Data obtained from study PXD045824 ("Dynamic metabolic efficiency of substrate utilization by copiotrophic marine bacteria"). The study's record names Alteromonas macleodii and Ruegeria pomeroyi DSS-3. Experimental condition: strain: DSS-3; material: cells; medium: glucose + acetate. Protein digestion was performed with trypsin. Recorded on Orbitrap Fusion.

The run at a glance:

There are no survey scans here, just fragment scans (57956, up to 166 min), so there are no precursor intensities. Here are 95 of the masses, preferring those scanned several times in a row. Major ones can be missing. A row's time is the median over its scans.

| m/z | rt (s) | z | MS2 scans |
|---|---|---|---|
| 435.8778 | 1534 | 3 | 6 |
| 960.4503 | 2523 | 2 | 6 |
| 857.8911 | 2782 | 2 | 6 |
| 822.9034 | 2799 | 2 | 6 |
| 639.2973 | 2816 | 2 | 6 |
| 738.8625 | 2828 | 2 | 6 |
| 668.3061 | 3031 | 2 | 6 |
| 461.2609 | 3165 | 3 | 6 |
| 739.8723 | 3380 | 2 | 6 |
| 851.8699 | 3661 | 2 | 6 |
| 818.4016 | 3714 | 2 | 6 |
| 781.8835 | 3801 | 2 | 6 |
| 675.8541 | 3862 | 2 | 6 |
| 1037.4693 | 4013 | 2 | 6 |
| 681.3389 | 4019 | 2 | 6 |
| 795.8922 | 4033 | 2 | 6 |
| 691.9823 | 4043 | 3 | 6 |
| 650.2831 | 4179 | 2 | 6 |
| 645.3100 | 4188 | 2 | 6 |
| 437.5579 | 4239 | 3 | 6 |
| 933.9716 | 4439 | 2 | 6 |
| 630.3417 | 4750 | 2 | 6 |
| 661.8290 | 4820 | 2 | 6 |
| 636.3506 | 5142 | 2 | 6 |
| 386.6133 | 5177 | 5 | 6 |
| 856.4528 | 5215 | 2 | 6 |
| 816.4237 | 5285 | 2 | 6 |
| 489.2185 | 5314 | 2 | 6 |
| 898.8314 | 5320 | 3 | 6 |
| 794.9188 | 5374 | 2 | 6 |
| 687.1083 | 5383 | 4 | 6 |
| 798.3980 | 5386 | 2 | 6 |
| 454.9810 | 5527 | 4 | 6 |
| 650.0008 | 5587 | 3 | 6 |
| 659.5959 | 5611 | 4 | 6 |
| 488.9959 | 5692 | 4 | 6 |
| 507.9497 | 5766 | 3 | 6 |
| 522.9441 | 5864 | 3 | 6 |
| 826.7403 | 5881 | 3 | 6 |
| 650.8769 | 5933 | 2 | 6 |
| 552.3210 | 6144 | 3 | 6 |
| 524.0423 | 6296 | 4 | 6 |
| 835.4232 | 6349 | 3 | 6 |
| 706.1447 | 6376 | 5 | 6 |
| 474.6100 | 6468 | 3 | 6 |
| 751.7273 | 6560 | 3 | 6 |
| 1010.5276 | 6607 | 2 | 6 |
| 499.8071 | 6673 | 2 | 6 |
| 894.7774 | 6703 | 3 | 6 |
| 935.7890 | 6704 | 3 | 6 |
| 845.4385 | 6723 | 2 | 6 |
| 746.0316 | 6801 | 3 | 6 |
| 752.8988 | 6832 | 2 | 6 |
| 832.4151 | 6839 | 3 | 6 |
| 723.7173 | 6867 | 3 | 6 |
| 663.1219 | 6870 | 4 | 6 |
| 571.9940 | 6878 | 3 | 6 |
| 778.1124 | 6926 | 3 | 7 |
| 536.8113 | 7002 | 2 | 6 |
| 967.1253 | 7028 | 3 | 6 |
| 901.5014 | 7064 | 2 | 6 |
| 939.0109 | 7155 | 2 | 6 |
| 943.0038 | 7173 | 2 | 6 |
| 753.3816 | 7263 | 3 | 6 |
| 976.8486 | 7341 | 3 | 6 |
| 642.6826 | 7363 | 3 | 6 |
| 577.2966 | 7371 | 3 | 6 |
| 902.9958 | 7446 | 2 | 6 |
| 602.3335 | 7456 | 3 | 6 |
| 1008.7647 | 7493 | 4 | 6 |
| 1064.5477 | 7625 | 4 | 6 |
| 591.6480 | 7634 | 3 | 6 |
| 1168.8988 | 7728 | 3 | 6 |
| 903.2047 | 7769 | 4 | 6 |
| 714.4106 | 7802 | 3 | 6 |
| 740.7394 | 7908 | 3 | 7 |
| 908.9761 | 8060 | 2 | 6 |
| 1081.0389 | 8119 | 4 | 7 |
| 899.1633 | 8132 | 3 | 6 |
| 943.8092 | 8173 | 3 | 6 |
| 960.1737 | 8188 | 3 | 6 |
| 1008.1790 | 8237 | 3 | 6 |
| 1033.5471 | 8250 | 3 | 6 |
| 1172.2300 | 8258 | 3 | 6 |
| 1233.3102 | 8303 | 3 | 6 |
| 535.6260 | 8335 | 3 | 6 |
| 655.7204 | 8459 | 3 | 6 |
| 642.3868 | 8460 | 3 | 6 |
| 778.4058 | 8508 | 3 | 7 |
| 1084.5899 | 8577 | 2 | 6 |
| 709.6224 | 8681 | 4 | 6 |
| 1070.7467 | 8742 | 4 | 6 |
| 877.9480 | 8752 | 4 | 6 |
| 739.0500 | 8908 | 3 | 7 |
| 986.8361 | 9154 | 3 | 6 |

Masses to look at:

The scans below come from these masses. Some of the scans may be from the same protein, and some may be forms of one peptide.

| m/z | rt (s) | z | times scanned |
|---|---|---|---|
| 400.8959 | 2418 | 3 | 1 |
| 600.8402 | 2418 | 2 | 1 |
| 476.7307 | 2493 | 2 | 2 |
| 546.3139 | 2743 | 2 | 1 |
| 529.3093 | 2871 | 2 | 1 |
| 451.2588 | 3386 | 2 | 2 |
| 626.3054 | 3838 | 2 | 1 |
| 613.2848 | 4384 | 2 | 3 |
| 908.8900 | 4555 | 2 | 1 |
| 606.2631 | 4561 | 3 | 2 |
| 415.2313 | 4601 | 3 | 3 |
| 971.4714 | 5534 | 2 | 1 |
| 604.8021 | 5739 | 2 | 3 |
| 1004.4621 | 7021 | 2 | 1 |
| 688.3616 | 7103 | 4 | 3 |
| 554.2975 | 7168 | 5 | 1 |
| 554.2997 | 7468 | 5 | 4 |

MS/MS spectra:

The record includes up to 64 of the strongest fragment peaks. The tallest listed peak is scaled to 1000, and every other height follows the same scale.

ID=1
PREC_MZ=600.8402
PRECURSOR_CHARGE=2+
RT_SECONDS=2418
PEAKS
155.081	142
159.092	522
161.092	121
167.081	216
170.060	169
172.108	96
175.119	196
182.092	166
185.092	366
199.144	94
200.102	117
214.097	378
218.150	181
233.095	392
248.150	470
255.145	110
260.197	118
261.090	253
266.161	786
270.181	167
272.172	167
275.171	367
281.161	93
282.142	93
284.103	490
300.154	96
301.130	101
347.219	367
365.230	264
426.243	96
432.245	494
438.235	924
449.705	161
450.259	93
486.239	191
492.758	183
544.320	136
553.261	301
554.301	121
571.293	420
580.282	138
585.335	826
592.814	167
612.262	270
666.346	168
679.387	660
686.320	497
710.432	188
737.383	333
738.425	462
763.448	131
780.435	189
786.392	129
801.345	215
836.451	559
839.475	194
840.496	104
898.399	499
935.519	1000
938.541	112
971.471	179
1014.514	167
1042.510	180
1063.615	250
Peaks accounted for: y2 at 218.150, y3 at 275.171, y4 at 438.235, y5 at 553.261, y6 at 666.346, y7 at 737.383, y8 at 836.451, y9 at 935.519, y10 at 1063.615, b2 at 266.161, b3 at 365.230, b7 at 763.448, b2-18 at 248.150, b3-18 at 347.219, int(VVA) at 270.181, int(AID) at 300.154
Putative peptide: HKVVAIDYGAK
Probability correct: 0.99
Source protein: Carbamoyl phosphate synthase small chain (carA, Q5LTN6)

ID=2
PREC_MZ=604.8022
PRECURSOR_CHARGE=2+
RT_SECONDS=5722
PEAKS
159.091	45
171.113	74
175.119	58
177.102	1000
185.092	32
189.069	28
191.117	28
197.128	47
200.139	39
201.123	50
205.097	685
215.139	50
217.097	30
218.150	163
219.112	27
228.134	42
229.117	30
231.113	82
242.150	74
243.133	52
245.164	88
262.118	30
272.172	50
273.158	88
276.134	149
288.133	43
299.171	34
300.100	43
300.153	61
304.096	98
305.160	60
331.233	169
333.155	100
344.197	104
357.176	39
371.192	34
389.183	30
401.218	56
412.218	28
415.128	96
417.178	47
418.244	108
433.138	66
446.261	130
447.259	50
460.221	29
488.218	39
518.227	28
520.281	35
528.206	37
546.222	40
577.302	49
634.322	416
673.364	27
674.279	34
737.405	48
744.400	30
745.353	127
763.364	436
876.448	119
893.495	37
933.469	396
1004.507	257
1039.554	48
Peaks accounted for: y2 at 218.150, y3 at 331.233, y4 at 446.261, y5 at 577.302, y6 at 634.322, y7 at 763.364, y8 at 876.448, y9 at 933.469, y10 at 1004.507, b2 at 205.097, b3 at 276.134, b4 at 333.155, y2-18 at 200.139, y2-17 at 201.123, y7-18 at 745.353, a2 at 177.102, a4 at 305.160, int(GL) at 171.113, int(GM) at 189.069, int(FA-28) at 191.117, int(LE-28) at 215.139, int(FA) at 219.112, int(DL) at 229.117, int(AGL) at 242.150, int(LE) at 243.133, int(GLE) at 300.153, int(GMD) at 304.096, int(GLEG) at 357.176, int(AGLE) at 371.192, int(GMDL) at 417.178, int(EGMD) at 433.138
Putative peptide: GFAGLEGMDLAK
Probability correct: 0.99
Source protein: Carbamoyl phosphate synthase small chain (carA, Q5LTN6)

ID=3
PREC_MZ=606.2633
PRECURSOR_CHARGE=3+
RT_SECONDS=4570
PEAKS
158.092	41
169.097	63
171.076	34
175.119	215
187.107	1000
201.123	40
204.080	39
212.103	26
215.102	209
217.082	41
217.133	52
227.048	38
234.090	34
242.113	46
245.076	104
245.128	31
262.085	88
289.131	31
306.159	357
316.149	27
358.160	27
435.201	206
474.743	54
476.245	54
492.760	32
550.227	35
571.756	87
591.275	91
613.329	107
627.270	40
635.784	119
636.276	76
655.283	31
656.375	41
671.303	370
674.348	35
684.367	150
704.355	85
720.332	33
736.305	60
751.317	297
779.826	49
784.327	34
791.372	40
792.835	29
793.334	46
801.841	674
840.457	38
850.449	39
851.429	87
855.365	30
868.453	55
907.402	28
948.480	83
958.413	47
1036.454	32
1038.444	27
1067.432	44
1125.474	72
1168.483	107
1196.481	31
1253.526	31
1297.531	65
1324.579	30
Peaks accounted for: y1 at 175.119, y2 at 306.159, y3 at 435.201, y4 at 550.227, y5 at 736.305, y8^2+ at 571.756, y9^2+ at 635.784, y10^2+ at 671.303, y11^2+ at 751.317, y12^2+ at 801.841, b2 at 215.102, b3 at 316.149, y1-17 at 158.092, y2-17 at 289.131, y7-17 at 1038.444, y8-17 at 1125.474, y9-17 at 1253.526, y9-17^2+ at 627.270, y10-17 at 1324.579, y12-18^2+ at 792.835, y12-17^2+ at 793.334, a2 at 187.107, int(VT) at 201.123, int(DE-28) at 217.082, int(TC[Carbamidomethyl]-28) at 234.090, int(DE) at 245.076, int(TC[Carbamidomethyl]) at 262.085
Putative peptide: DVTC[Carbamidomethyl]AQSYRWDEMR
Probability correct: 0.99
Source protein: Carbamoyl phosphate synthase small chain (carA, Q5LTN6)

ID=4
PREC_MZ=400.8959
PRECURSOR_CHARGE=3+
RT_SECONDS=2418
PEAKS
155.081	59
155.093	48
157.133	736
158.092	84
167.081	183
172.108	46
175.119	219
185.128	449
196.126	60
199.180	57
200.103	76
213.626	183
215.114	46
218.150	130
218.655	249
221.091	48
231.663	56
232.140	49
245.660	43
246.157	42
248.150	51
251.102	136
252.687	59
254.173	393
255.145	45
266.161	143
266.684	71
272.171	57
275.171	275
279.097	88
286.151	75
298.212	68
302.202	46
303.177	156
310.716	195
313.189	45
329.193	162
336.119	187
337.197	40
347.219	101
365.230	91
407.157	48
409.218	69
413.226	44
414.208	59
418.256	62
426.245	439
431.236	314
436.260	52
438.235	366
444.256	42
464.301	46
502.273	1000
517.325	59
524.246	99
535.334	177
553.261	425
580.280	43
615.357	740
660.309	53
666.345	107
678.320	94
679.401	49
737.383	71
Same neutral mass as scan 1, in a different charge state and at about the same time. Recurring here: scan 1's b2, b3, y2, y3, y4, y5, y6 and y7.
Peaks accounted for: y2 at 218.150, y3 at 275.171, y4 at 438.235, y5 at 553.261, y6 at 666.345, y7 at 737.383, b2 at 266.161, b3 at 365.230, b4 at 464.301, b5 at 535.334, b2-18 at 248.150, b3-18 at 347.219, b5-18 at 517.325, int(DYG) at 336.119, int(DYGA) at 407.157
Putative peptide: HKVVAIDYGAK
Probability correct: 0.99
Source protein: Carbamoyl phosphate synthase small chain (carA, Q5LTN6)
Likely co-fragmented peptide: ALIAQAGR, charge 2, m/z 400.24; its peaks: y1 at 175.119, b2 at 185.128, y2 at 232.140, b3 at 298.212, y3 at 303.177, y4 at 431.236, y5 at 502.273, y6 at 615.357

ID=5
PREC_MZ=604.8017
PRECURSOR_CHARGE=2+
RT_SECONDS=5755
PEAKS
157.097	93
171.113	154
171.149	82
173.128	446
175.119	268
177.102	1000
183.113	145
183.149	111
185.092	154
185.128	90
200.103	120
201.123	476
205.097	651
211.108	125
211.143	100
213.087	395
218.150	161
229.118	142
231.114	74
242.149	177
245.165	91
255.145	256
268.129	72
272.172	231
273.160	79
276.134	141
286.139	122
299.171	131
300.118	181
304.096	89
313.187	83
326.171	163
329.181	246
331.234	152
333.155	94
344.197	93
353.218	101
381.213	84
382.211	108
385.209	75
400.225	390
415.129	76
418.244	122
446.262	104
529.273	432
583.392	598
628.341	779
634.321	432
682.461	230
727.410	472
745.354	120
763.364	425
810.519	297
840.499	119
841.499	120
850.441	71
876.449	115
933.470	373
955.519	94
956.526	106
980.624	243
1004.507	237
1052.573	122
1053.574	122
Same precursor as scan 2. Shared peaks include scan 2's y2, y3, y4, y6, y7, y8, y9 and y10.
Peaks accounted for: y2 at 218.150, y3 at 331.234, y4 at 446.262, y6 at 634.321, y7 at 763.364, y8 at 876.449, y9 at 933.470, y10 at 1004.507, b2 at 205.097, b3 at 276.134, b4 at 333.155, y2-17 at 201.123, y7-18 at 745.354, a2 at 177.102, int(AGL) at 242.149, int(GMD) at 304.096
Putative peptide: GFAGLEGMDLAK
Probability correct: 0.99
Source protein: Carbamoyl phosphate synthase small chain (carA, Q5LTN6)
Likely co-fragmented peptide: SIQALGVSPDIVVEQPR, charge 3, m/z 603.33; its peaks: y1 at 175.119, y2 at 272.172, b3 at 329.181, y4 at 529.273, y5 at 628.341, y6 at 727.410, y8 at 955.519, y9 at 1052.573

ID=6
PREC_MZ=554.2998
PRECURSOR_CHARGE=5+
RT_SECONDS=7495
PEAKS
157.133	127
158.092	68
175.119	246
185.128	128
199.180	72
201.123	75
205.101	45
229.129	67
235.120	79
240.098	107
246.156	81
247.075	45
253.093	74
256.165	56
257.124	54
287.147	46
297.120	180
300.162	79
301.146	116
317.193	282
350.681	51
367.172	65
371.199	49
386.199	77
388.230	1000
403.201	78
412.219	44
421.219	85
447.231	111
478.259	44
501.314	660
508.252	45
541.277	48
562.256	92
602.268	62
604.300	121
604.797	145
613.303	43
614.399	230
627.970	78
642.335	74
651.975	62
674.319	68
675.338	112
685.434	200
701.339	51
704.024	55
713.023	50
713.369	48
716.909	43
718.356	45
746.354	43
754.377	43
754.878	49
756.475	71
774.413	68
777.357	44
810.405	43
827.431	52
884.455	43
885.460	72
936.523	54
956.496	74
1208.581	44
Peaks accounted for: y1 at 175.119, y2 at 246.156, y3 at 317.193, y4 at 388.230, y5 at 501.314, y6 at 614.399, y7 at 685.434, y8 at 756.475, b2 at 257.124, b7 at 718.356, b12^2+ at 613.303, y1-17 at 158.092, b2-17 at 240.098, b3-17 at 297.120, b4-18 at 367.172, b6-17 at 602.268, b6-18^2+ at 301.146, b7-17 at 701.339, b7-18^2+ at 350.681, b8-18^2+ at 386.199, b9-17 at 885.460, b10-17 at 956.496, b10-18^2+ at 478.259, b12-17 at 1208.581, b12-18^2+ at 604.300, b12-17^2+ at 604.797, b15-17^2+ at 746.354, b16-17^2+ at 810.405, a2 at 229.129, int(AL-28) at 157.133, int(AL) at 185.128, int(PH) at 235.120, int(HD) at 253.093, int(ALA) at 256.165, int(PEGK) at 412.219, int(PEGKFD) at 674.319
Putative peptide: QQGAPHVALAHDPEGKFDLAALIAAAR
Probability correct: 0.90
Source protein: Carbamoyl phosphate synthase small chain (carA, Q5LTN6)

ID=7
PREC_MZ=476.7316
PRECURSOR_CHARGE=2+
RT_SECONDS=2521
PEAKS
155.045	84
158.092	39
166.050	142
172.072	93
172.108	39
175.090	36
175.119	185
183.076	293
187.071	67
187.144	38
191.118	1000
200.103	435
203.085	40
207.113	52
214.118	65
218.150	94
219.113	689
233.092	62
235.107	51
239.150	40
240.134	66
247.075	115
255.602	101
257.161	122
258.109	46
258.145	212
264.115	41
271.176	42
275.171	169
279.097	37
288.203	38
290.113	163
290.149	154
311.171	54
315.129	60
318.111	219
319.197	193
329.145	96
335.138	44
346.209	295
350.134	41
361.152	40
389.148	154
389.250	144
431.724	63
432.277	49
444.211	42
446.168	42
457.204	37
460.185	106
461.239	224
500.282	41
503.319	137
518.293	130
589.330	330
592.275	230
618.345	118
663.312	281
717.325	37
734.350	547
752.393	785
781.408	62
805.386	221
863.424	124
Peaks accounted for: y2 at 275.171, y3 at 346.209, y4 at 461.239, y5 at 592.275, y6 at 663.312, y7 at 734.350, y8 at 805.386, b2 at 219.113, b3 at 290.149, y2-18 at 257.161, y2-17 at 258.145, y4-17 at 444.211, y7-17 at 717.325, a2 at 191.118, int(AM-28) at 175.090, int(DA) at 187.071, int(AM) at 203.085, int(AAA) at 214.118, int(MD) at 247.075, int(DAQ) at 315.129, int(AMD) at 318.111, int(AAMD) at 389.148, int(MDAQ) at 446.168
Putative peptide: FAAAMDAQK
Probability correct: 0.99
Source protein: Carbamoyl phosphate synthase small chain (carA, Q5LTN6)
Likely co-fragmented peptide: AQYAETIR, charge 2, m/z 476.25; its peaks: y1 at 175.119, b2 at 200.103, y2 at 288.203, y3 at 389.250, y4 at 518.293, y5 at 589.330, y6 at 752.393

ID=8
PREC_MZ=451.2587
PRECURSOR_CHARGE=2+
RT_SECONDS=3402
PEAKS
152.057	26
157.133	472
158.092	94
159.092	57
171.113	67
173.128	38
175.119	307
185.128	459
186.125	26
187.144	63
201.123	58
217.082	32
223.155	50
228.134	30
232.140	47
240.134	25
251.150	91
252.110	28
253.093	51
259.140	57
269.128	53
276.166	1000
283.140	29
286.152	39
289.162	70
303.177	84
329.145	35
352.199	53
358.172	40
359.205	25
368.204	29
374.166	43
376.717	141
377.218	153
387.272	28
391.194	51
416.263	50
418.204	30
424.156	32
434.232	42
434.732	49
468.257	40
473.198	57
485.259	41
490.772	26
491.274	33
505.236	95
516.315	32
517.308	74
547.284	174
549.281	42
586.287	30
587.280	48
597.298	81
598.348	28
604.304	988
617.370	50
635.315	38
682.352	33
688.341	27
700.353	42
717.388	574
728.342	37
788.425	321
Peaks accounted for: y1 at 175.119, y2 at 276.166, y3 at 391.194, y5 at 547.284, y6 at 604.304, y7 at 717.388, y8 at 788.425, b2 at 185.128, y1-17 at 158.092, y2-17 at 259.140, y3-17 at 374.166, y6-17 at 587.280, a2 at 157.133, int(IG) at 171.113, int(DT) at 217.082, int(IGG) at 228.134, int(GGVD) at 329.145
Putative peptide: IAIGGVDTR
Probability correct: 0.99
Source protein: Carbamoyl phosphate synthase small chain (carA, Q5LTN6)

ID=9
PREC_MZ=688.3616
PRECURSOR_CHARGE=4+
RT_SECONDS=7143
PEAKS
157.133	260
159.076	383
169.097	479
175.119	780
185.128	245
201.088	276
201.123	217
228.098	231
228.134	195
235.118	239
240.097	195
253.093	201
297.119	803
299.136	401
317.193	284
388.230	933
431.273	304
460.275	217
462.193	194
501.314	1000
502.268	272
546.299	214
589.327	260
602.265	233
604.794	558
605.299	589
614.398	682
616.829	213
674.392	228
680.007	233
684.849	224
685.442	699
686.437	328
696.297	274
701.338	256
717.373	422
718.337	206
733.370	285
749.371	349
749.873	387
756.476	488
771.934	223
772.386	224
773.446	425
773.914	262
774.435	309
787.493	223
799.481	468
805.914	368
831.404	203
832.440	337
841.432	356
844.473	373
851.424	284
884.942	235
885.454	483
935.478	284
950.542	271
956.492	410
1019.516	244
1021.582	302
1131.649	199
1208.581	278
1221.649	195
Relative to scan 6, the neutral mass is about 17.05 Da lighter. Shared peaks include that scan's y1, y3, y4, y5, y6, y7 and y8. Shifted by that mass, divided by the ion's charge: scan 6's b12^2+ to 604.794.
Peaks accounted for: y1 at 175.119, y3 at 317.193, y4 at 388.230, y5 at 501.314, y6 at 614.398, y7 at 685.442, y8 at 756.476, y11 at 1131.649, y15^2+ at 771.934, b2 at 240.097, b3 at 297.119, b6 at 602.265, b7 at 701.338, b9 at 885.454, b10 at 956.492, b12 at 1208.581, b12^2+ at 604.794, b12^2+ isotope at 605.299
Putative peptide: [Gln->pyro-Glu]-QQGAPHVALAHDPEGKFDLAALIAAAR
Probability correct: 0.99
Source protein: Carbamoyl phosphate synthase small chain (carA, Q5LTN6)
Likely co-fragmented peptide: TGSAYYAPATSAIEM[Oxidation]AEAYLKDQKR, charge 4, m/z 688.59; its peaks: b2 at 159.076, y3 at 431.273, y4 at 546.299, y5 at 674.392, y7 at 950.542, y8 at 1021.582

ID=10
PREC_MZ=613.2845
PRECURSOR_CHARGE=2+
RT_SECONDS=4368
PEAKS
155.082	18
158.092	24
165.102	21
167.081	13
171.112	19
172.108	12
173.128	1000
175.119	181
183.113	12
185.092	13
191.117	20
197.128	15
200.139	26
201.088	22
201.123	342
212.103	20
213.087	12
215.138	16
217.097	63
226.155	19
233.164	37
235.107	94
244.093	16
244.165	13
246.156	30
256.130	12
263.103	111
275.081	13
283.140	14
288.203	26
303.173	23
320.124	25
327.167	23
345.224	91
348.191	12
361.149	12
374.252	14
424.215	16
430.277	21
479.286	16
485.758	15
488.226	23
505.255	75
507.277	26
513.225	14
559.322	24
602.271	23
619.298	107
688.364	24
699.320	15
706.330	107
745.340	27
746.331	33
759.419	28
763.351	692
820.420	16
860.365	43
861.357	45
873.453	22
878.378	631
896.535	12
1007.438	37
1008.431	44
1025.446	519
Peaks accounted for: y1 at 175.119, y2 at 288.203, y3 at 345.224, y4 at 505.255, y5 at 619.298, y6 at 706.330, y7 at 763.351, y8 at 878.378, y9 at 1025.446, y9^2+ at 513.225, b2 at 201.123, b3 at 348.191, y1-17 at 158.092, y4-17 at 488.226, y5-17 at 602.271, y7-18 at 745.340, y7-17 at 746.331, y8-18 at 860.365, y8-17 at 861.357, y9-18 at 1007.438, b2-18 at 183.113, a2 at 173.128, int(GI) at 171.112, int(FD-28) at 235.107, int(FD) at 263.103, int(NC[Carbamidomethyl]) at 275.081, int(FDG) at 320.124
Putative peptide: SLFDGSNC[Carbamidomethyl]GIR
Probability correct: 0.99
Source protein: Carbamoyl phosphate synthase small chain (carA, Q5LTN6)

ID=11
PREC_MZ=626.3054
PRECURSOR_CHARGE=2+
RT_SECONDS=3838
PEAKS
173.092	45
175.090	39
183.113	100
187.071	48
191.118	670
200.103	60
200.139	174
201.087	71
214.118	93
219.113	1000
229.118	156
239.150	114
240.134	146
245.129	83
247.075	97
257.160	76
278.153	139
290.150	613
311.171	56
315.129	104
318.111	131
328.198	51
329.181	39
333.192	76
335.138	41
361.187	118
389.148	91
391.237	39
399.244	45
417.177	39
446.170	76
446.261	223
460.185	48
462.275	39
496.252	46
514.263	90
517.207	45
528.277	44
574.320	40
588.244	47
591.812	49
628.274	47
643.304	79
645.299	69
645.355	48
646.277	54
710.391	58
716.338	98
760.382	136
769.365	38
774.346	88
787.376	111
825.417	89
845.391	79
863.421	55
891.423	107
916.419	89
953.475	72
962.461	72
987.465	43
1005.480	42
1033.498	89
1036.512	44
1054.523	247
Compared with scan 7, this peptide measures about 299.15 Da heavier. The peaks in common include scan 7's b2 and b3. Moved by the same mass: that scan's y2 to 574.320 (y5 here), y3 to 645.355 (y6 here), y4 to 760.382 (y7 here), y5 to 891.423 (y8 here), y6 to 962.461 (y9 here).
Peaks accounted for: y4 at 446.261, y5 at 574.320, y6 at 645.355, y7 at 760.382, y8 at 891.423, y9 at 962.461, y10 at 1033.498, b2 at 219.113, b3 at 290.150, b4 at 361.187, b10 at 1005.480, y2-18 at 229.118, b10-18 at 987.465, a2 at 191.118, a4 at 333.192, int(AE-28) at 173.092, int(DA) at 187.071, int(AQ) at 200.103, int(KA) at 200.139, int(AE) at 201.087, int(AAA) at 214.118, int(MD) at 247.075, int(QK) at 257.160, int(KAE-18) at 311.171, int(DAQ) at 315.129, int(AMD) at 318.111, int(AQK) at 328.198, int(KAE) at 329.181, int(AAMD) at 389.148, int(MDAQ) at 446.170
Putative peptide: FAAAMDAQKAEV
Probability correct: 0.99
Source protein: Carbamoyl phosphate synthase small chain (carA, Q5LTN6)

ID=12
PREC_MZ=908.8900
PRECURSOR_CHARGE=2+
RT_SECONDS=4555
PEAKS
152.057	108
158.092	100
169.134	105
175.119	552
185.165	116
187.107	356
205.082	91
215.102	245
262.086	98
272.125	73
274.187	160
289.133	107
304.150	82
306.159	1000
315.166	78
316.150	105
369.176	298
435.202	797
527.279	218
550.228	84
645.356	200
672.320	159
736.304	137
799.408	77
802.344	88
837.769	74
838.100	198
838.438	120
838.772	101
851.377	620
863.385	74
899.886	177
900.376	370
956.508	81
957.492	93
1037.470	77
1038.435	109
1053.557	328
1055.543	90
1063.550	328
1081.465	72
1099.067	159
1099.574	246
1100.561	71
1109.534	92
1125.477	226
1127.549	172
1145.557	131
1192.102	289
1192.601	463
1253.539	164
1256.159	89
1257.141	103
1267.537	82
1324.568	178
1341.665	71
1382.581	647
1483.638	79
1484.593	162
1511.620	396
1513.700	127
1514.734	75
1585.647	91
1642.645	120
Same neutral mass as scan 3, at another charge and at about the same time. Shared peaks include scan 3's b2, b3, y1, y2, y3, y4 and y5.
Peaks accounted for: y1 at 175.119, y2 at 306.159, y3 at 435.202, y4 at 550.228, y5 at 736.304, y13^2+ at 851.377, b2 at 215.102, b3 at 316.150, b9 at 1081.465, b11 at 1382.581, b12 at 1511.620, y1-17 at 158.092, y2-17 at 289.133, y7-18 at 1037.470, y7-17 at 1038.435, y8-17 at 1125.477, y9-17 at 1253.539, y10-17 at 1324.568, y11-17 at 1484.593, y12-17 at 1585.647, a2 at 187.107, p-18^2+ at 899.886, p-17^2+ at 900.376, int(TC[Carbamidomethyl]) at 262.086
Putative peptide: DVTC[Carbamidomethyl]AQSYRWDEMR
Probability correct: 0.99
Source protein: Carbamoyl phosphate synthase small chain (carA, Q5LTN6)

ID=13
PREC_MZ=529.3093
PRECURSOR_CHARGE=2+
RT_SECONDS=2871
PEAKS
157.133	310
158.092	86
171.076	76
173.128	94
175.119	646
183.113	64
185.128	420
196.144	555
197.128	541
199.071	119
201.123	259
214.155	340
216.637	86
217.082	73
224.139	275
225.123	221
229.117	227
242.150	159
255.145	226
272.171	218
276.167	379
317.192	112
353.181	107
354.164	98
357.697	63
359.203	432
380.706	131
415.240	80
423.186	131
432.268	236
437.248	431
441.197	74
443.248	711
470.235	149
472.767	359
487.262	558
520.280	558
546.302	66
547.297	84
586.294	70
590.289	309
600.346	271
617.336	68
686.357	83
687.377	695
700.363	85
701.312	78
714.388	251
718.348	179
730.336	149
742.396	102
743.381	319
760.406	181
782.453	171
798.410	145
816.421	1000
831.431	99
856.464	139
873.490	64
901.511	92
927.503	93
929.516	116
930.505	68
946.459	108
Compared with scan 8, the neutral mass is about 156.10 Da heavier. Shared peaks include scan 8's b2 and y1. Shifted by that mass: that scan's y2 to 432.268 (y3 here), y3 to 547.297 (y4 here), y6 to 760.406 (y7 here), y7 to 873.490 (y8 here).
Peaks accounted for: y1 at 175.119, y3 at 432.268, y4 at 547.297, y7 at 760.406, y7^2+ at 380.706, y8 at 873.490, y8^2+ at 437.248, y9^2+ at 472.767, b2 at 185.128, y1-17 at 158.092, y3-17 at 415.240, y6-17 at 686.357, y7-18 at 742.396, y7-17 at 743.381, y8-17 at 856.464, y9-17 at 927.503, a2 at 157.133
Putative peptide: IAIGGVDTRR
Probability correct: 0.98
Source protein: Carbamoyl phosphate synthase small chain (carA, Q5LTN6)
Likely co-fragmented peptide: QLESLQSPR, charge 2, m/z 529.29; its peaks: b2 at 242.150, y2 at 272.171, y3 at 359.203, y4 at 487.262, y5 at 600.346, y6 at 687.377, y7 at 816.421

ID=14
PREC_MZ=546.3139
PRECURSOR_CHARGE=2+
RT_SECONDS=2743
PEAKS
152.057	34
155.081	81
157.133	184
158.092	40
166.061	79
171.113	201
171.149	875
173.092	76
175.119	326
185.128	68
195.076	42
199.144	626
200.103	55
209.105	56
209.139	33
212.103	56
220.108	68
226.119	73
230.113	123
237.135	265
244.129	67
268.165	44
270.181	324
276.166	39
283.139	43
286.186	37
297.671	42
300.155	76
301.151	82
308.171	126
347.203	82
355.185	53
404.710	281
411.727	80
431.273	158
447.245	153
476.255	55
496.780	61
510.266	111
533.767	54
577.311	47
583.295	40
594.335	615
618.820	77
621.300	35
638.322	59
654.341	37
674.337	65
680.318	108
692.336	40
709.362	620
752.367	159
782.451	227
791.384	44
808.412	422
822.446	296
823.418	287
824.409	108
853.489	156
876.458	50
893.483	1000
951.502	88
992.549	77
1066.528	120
Peaks accounted for: y1 at 175.119, y4 at 431.273, y5 at 594.335, y5^2+ at 297.671, y6 at 709.362, y6^2+ at 355.185, y7 at 822.446, y7^2+ at 411.727, y8 at 893.483, y8^2+ at 447.245, y9 at 992.549, y9^2+ at 496.780, b2 at 199.144, b3 at 270.181, y1-17 at 158.092, y2-17 at 286.186, y5-17 at 577.311, y6-17 at 692.336, y8-17 at 876.458, a2 at 171.149, int(AI-28) at 157.133, int(AI) at 185.128, int(AID) at 300.155
Putative peptide: VVAIDYGAKR
Probability correct: 0.99
Source protein: Carbamoyl phosphate synthase small chain (carA, Q5LTN6)
Likely co-fragmented peptide: VATQAVDKANQYATR, charge 3, m/z 545.95; its peaks: b2 at 171.113, y2 at 276.166, y3 at 347.203, y4 at 510.266, y5 at 638.322, y6 at 752.367, y8 at 951.502, y9 at 1066.528

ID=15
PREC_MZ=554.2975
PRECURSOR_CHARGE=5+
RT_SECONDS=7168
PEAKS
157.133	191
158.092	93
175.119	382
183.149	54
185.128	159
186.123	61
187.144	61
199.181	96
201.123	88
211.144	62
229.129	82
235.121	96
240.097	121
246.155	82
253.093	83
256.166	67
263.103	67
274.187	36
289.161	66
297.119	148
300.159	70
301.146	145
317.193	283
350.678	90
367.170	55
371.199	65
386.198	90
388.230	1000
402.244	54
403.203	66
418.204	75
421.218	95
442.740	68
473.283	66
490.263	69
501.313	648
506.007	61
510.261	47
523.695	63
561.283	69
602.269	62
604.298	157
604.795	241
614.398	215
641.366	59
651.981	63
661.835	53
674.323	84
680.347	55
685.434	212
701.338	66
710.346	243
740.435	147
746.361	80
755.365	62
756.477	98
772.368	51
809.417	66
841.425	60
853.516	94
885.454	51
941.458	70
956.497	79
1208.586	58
Same precursor as scan 6, but 5 min earlier. Recurring here: that scan's y1, y2, y3, y4, y5, y6, y7 and y8.
Peaks accounted for: y1 at 175.119, y2 at 246.155, y3 at 317.193, y4 at 388.230, y5 at 501.313, y6 at 614.398, y7 at 685.434, y8 at 756.477, b13^2+ at 661.835, y1-17 at 158.092, y4-17 at 371.199, b2-17 at 240.097, b3-17 at 297.119, b4-18 at 367.170, b6-17 at 602.269, b6-18^2+ at 301.146, b7-17 at 701.338, b7-18^2+ at 350.678, b8-17 at 772.368, b8-18^2+ at 386.198, b9-17 at 885.454, b9-18^2+ at 442.740, b10-17 at 956.497, b12-17 at 1208.586, b12-18^2+ at 604.298, b12-17^2+ at 604.795, a2 at 229.129, int(AL-28) at 157.133, int(AL) at 185.128, int(GK) at 186.123, int(HD) at 253.093, int(ALA) at 256.166, int(FD) at 263.103
Putative peptide: QQGAPHVALAHDPEGKFDLAALIAAAR
Probability correct: 0.90
Source protein: Carbamoyl phosphate synthase small chain (carA, Q5LTN6)

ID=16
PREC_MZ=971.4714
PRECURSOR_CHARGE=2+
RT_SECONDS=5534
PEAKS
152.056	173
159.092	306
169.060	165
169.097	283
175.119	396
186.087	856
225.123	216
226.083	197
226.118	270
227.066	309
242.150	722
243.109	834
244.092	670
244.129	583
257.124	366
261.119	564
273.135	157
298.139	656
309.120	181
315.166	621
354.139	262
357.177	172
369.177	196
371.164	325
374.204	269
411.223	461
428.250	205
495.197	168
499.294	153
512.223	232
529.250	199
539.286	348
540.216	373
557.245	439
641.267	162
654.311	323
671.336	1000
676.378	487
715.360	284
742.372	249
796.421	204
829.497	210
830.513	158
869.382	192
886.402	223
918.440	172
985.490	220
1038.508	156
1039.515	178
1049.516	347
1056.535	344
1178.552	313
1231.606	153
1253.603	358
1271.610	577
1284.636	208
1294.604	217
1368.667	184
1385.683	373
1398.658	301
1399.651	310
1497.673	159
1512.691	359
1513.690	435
Peaks accounted for: y2 at 261.119, y3 at 374.204, y6 at 671.336, y7 at 742.372, y9 at 985.490, y10 at 1056.535, y12 at 1284.636, y13 at 1385.683, b2 at 186.087, b3 at 257.124, b4 at 371.164, b5 at 557.245, b8 at 886.402, b12 at 1271.610, b13 at 1368.667, y2-18 at 243.109, y2-17 at 244.092, y3-17 at 357.177, y6-17 at 654.311, y10-18 at 1038.508, y10-17 at 1039.515, b2-17 at 169.060, b4-17 at 354.139, b5-17 at 540.216, b6-17 at 641.267, b8-17 at 869.382, b12-18 at 1253.603, a5 at 529.250, int(AP) at 169.097, int(LQ) at 242.150, int(DK) at 244.129, int(PAE) at 298.139, int(ADK) at 315.166, int(APAE) at 369.177, int(PAEL) at 411.223, int(IADK) at 428.250, int(PAELQ) at 539.286, imm(W) at 159.092
Putative peptide: ANANWTDIADKAPAELQN
Probability correct: 0.99
Source protein: YHS domain protein (SPO0281, Q5LX64)

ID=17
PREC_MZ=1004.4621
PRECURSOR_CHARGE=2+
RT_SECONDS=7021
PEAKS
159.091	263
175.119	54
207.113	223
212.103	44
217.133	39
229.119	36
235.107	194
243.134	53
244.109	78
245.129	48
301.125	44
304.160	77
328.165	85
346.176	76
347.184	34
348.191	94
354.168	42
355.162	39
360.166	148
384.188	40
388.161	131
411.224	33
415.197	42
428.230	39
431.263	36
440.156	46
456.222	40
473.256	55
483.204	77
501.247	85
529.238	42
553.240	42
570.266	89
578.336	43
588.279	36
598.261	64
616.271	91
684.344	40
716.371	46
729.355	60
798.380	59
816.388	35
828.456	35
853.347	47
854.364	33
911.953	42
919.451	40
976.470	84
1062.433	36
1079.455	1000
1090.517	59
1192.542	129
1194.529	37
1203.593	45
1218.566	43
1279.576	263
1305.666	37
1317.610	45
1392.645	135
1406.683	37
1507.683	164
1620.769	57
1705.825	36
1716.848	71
Peaks accounted for: y9 at 1079.455, y10 at 1192.542, y11 at 1279.576, y12 at 1392.645, y13 at 1507.683, y14 at 1620.769, b4 at 388.161, b5 at 501.247, b6 at 616.271, b7 at 729.355, b8 at 816.388, y9-17 at 1062.433, b6-18 at 598.261, b8-18 at 798.380, a4 at 360.166, a6 at 588.279, int(LD) at 229.119, int(GW) at 244.109, int(PEQ) at 355.162, int(WLD) at 415.197, imm(W) at 159.091
Putative peptide: SGGWLDLSIPEQC[Carbamidomethyl]RDFAG
Probability correct: 0.90
Source protein: YARHG domain-containing protein (SPO3001, Q5LP49)
Likely co-fragmented peptide: SFLAGNTGAQAGGWFSKEINGPEDFNGLK, charge 3, m/z 1004.82; its peaks: b2 at 235.107, b3 at 348.191, y4 at 431.263, y8 at 919.451, y9 at 976.470, y10 at 1090.517, y11 at 1203.593

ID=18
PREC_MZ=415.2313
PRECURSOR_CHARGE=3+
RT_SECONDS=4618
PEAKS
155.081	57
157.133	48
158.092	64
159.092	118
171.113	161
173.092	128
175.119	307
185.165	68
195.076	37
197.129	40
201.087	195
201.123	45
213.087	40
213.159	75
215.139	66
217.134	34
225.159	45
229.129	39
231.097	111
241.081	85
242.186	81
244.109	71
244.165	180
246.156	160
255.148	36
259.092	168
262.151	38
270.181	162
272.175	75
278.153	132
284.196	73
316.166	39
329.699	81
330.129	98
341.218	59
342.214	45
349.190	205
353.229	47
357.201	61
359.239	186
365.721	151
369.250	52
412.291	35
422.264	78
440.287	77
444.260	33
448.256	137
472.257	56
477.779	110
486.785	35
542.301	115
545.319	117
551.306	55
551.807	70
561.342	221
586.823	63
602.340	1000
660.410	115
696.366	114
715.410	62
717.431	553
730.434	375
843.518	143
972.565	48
Peaks accounted for: y1 at 175.119, y2 at 246.156, y3 at 359.239, y4 at 545.319, y5 at 602.340, y6 at 730.434, y6^2+ at 365.721, y7 at 843.518, y7^2+ at 422.264, y8 at 972.565, y8^2+ at 486.785, y9^2+ at 551.306, y10^2+ at 586.823, y1-17 at 158.092, y2-17 at 229.129, y3-17 at 342.214, y8-18^2+ at 477.779, y9-18^2+ at 542.301, int(AE-28) at 173.092, int(AE) at 201.087, int(EE-28) at 231.097, int(EE-18) at 241.081, int(LK) at 242.186, int(GW) at 244.109, int(EE) at 259.092, int(AEE) at 330.129, imm(W) at 159.092, y9^2+ isotope at 551.807
Putative peptide: AAEELKGWLAR
Probability correct: 0.99
Source protein: Carbamoyl phosphate synthase small chain (carA, Q5LTN6)

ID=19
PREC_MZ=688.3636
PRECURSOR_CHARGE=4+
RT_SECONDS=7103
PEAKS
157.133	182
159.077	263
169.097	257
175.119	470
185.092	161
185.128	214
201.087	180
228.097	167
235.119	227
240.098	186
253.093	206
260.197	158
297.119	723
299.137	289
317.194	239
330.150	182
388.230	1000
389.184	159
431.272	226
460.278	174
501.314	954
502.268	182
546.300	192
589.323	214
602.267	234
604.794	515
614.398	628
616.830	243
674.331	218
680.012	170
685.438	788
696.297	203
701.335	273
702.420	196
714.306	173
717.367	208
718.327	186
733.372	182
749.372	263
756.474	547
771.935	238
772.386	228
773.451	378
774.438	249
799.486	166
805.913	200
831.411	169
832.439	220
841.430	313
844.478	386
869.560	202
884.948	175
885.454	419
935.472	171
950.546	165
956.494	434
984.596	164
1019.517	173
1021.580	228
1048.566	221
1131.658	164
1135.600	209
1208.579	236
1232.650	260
Same precursor as scan 9. Recurring here: scan 9's y3, y4, y5, y6, y7, y8, y11 and y15^2+.
Peaks accounted for: y1 at 175.119, y3 at 317.194, y4 at 388.230, y5 at 501.314, y6 at 614.398, y7 at 685.438, y8 at 756.474, y9 at 869.560, y11 at 1131.658, y15^2+ at 771.935, b2 at 240.098, b3 at 297.119, b6 at 602.267, b7 at 701.335, b9 at 885.454, b10 at 956.494, b12 at 1208.579, b12^2+ at 604.794, int(AL-28) at 157.133, int(AP) at 169.097, int(AL) at 185.128, int(PH) at 235.119, int(HD) at 253.093
Putative peptide: [Gln->pyro-Glu]-QQGAPHVALAHDPEGKFDLAALIAAAR
Probability correct: 0.99
Source protein: Carbamoyl phosphate synthase small chain (carA, Q5LTN6)
Likely co-fragmented peptide: TGSAYYAPATSAIEM[Oxidation]AEAYLKDQKR, charge 4, m/z 688.59; its peaks: b2 at 159.077, y3 at 431.272, y4 at 546.300, b7 at 714.306, y7 at 950.546, y8 at 1021.580

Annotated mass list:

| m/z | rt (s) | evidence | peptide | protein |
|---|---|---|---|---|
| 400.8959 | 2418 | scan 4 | HKVVAIDYGAK | carA |
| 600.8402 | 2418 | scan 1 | HKVVAIDYGAK | carA |
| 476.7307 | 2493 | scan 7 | FAAAMDAQK | carA |
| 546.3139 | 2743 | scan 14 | VVAIDYGAKR | carA |
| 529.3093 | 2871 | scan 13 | IAIGGVDTRR | carA |
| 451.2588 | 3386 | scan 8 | IAIGGVDTR | carA |
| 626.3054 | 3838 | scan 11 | FAAAMDAQKAEV | carA |
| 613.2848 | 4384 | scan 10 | SLFDGSNC[Carbamidomethyl]GIR | carA |
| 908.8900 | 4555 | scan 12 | DVTC[Carbamidomethyl]AQSYRWDEMR | carA |
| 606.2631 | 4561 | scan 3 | DVTC[Carbamidomethyl]AQSYRWDEMR | carA |
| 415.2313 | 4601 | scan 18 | AAEELKGWLAR | carA |
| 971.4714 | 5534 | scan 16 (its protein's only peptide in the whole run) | ANANWTDIADKAPAELQN | YHS domain protein (Q5LX64) (rests on one peptide) |
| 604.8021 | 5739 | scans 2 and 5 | GFAGLEGMDLAK | carA |
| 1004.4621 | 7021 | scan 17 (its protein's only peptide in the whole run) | SGGWLDLSIPEQC[Carbamidomethyl]RDFAG | YARHG domain-containing protein (Q5LP49) (rests on one peptide) |
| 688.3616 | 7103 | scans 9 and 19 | [Gln->pyro-Glu]-QQGAPHVALAHDPEGKFDLAALIAAAR | carA |
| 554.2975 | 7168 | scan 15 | QQGAPHVALAHDPEGKFDLAALIAAAR | carA |
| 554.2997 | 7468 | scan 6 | QQGAPHVALAHDPEGKFDLAALIAAAR | carA |

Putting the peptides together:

- Scans 1, 2, 3, 4, 5, 6, 7, 8, 9, 10, 11, 12, 13, 14, 15, 18 and 19: 11 peptides of Carbamoyl phosphate synthase small chain (carA, Q5LTN6). These scans cover residues 100-110, 114-123, 130-182, 197-208, 338-348 and 377-388 of its 388 residues.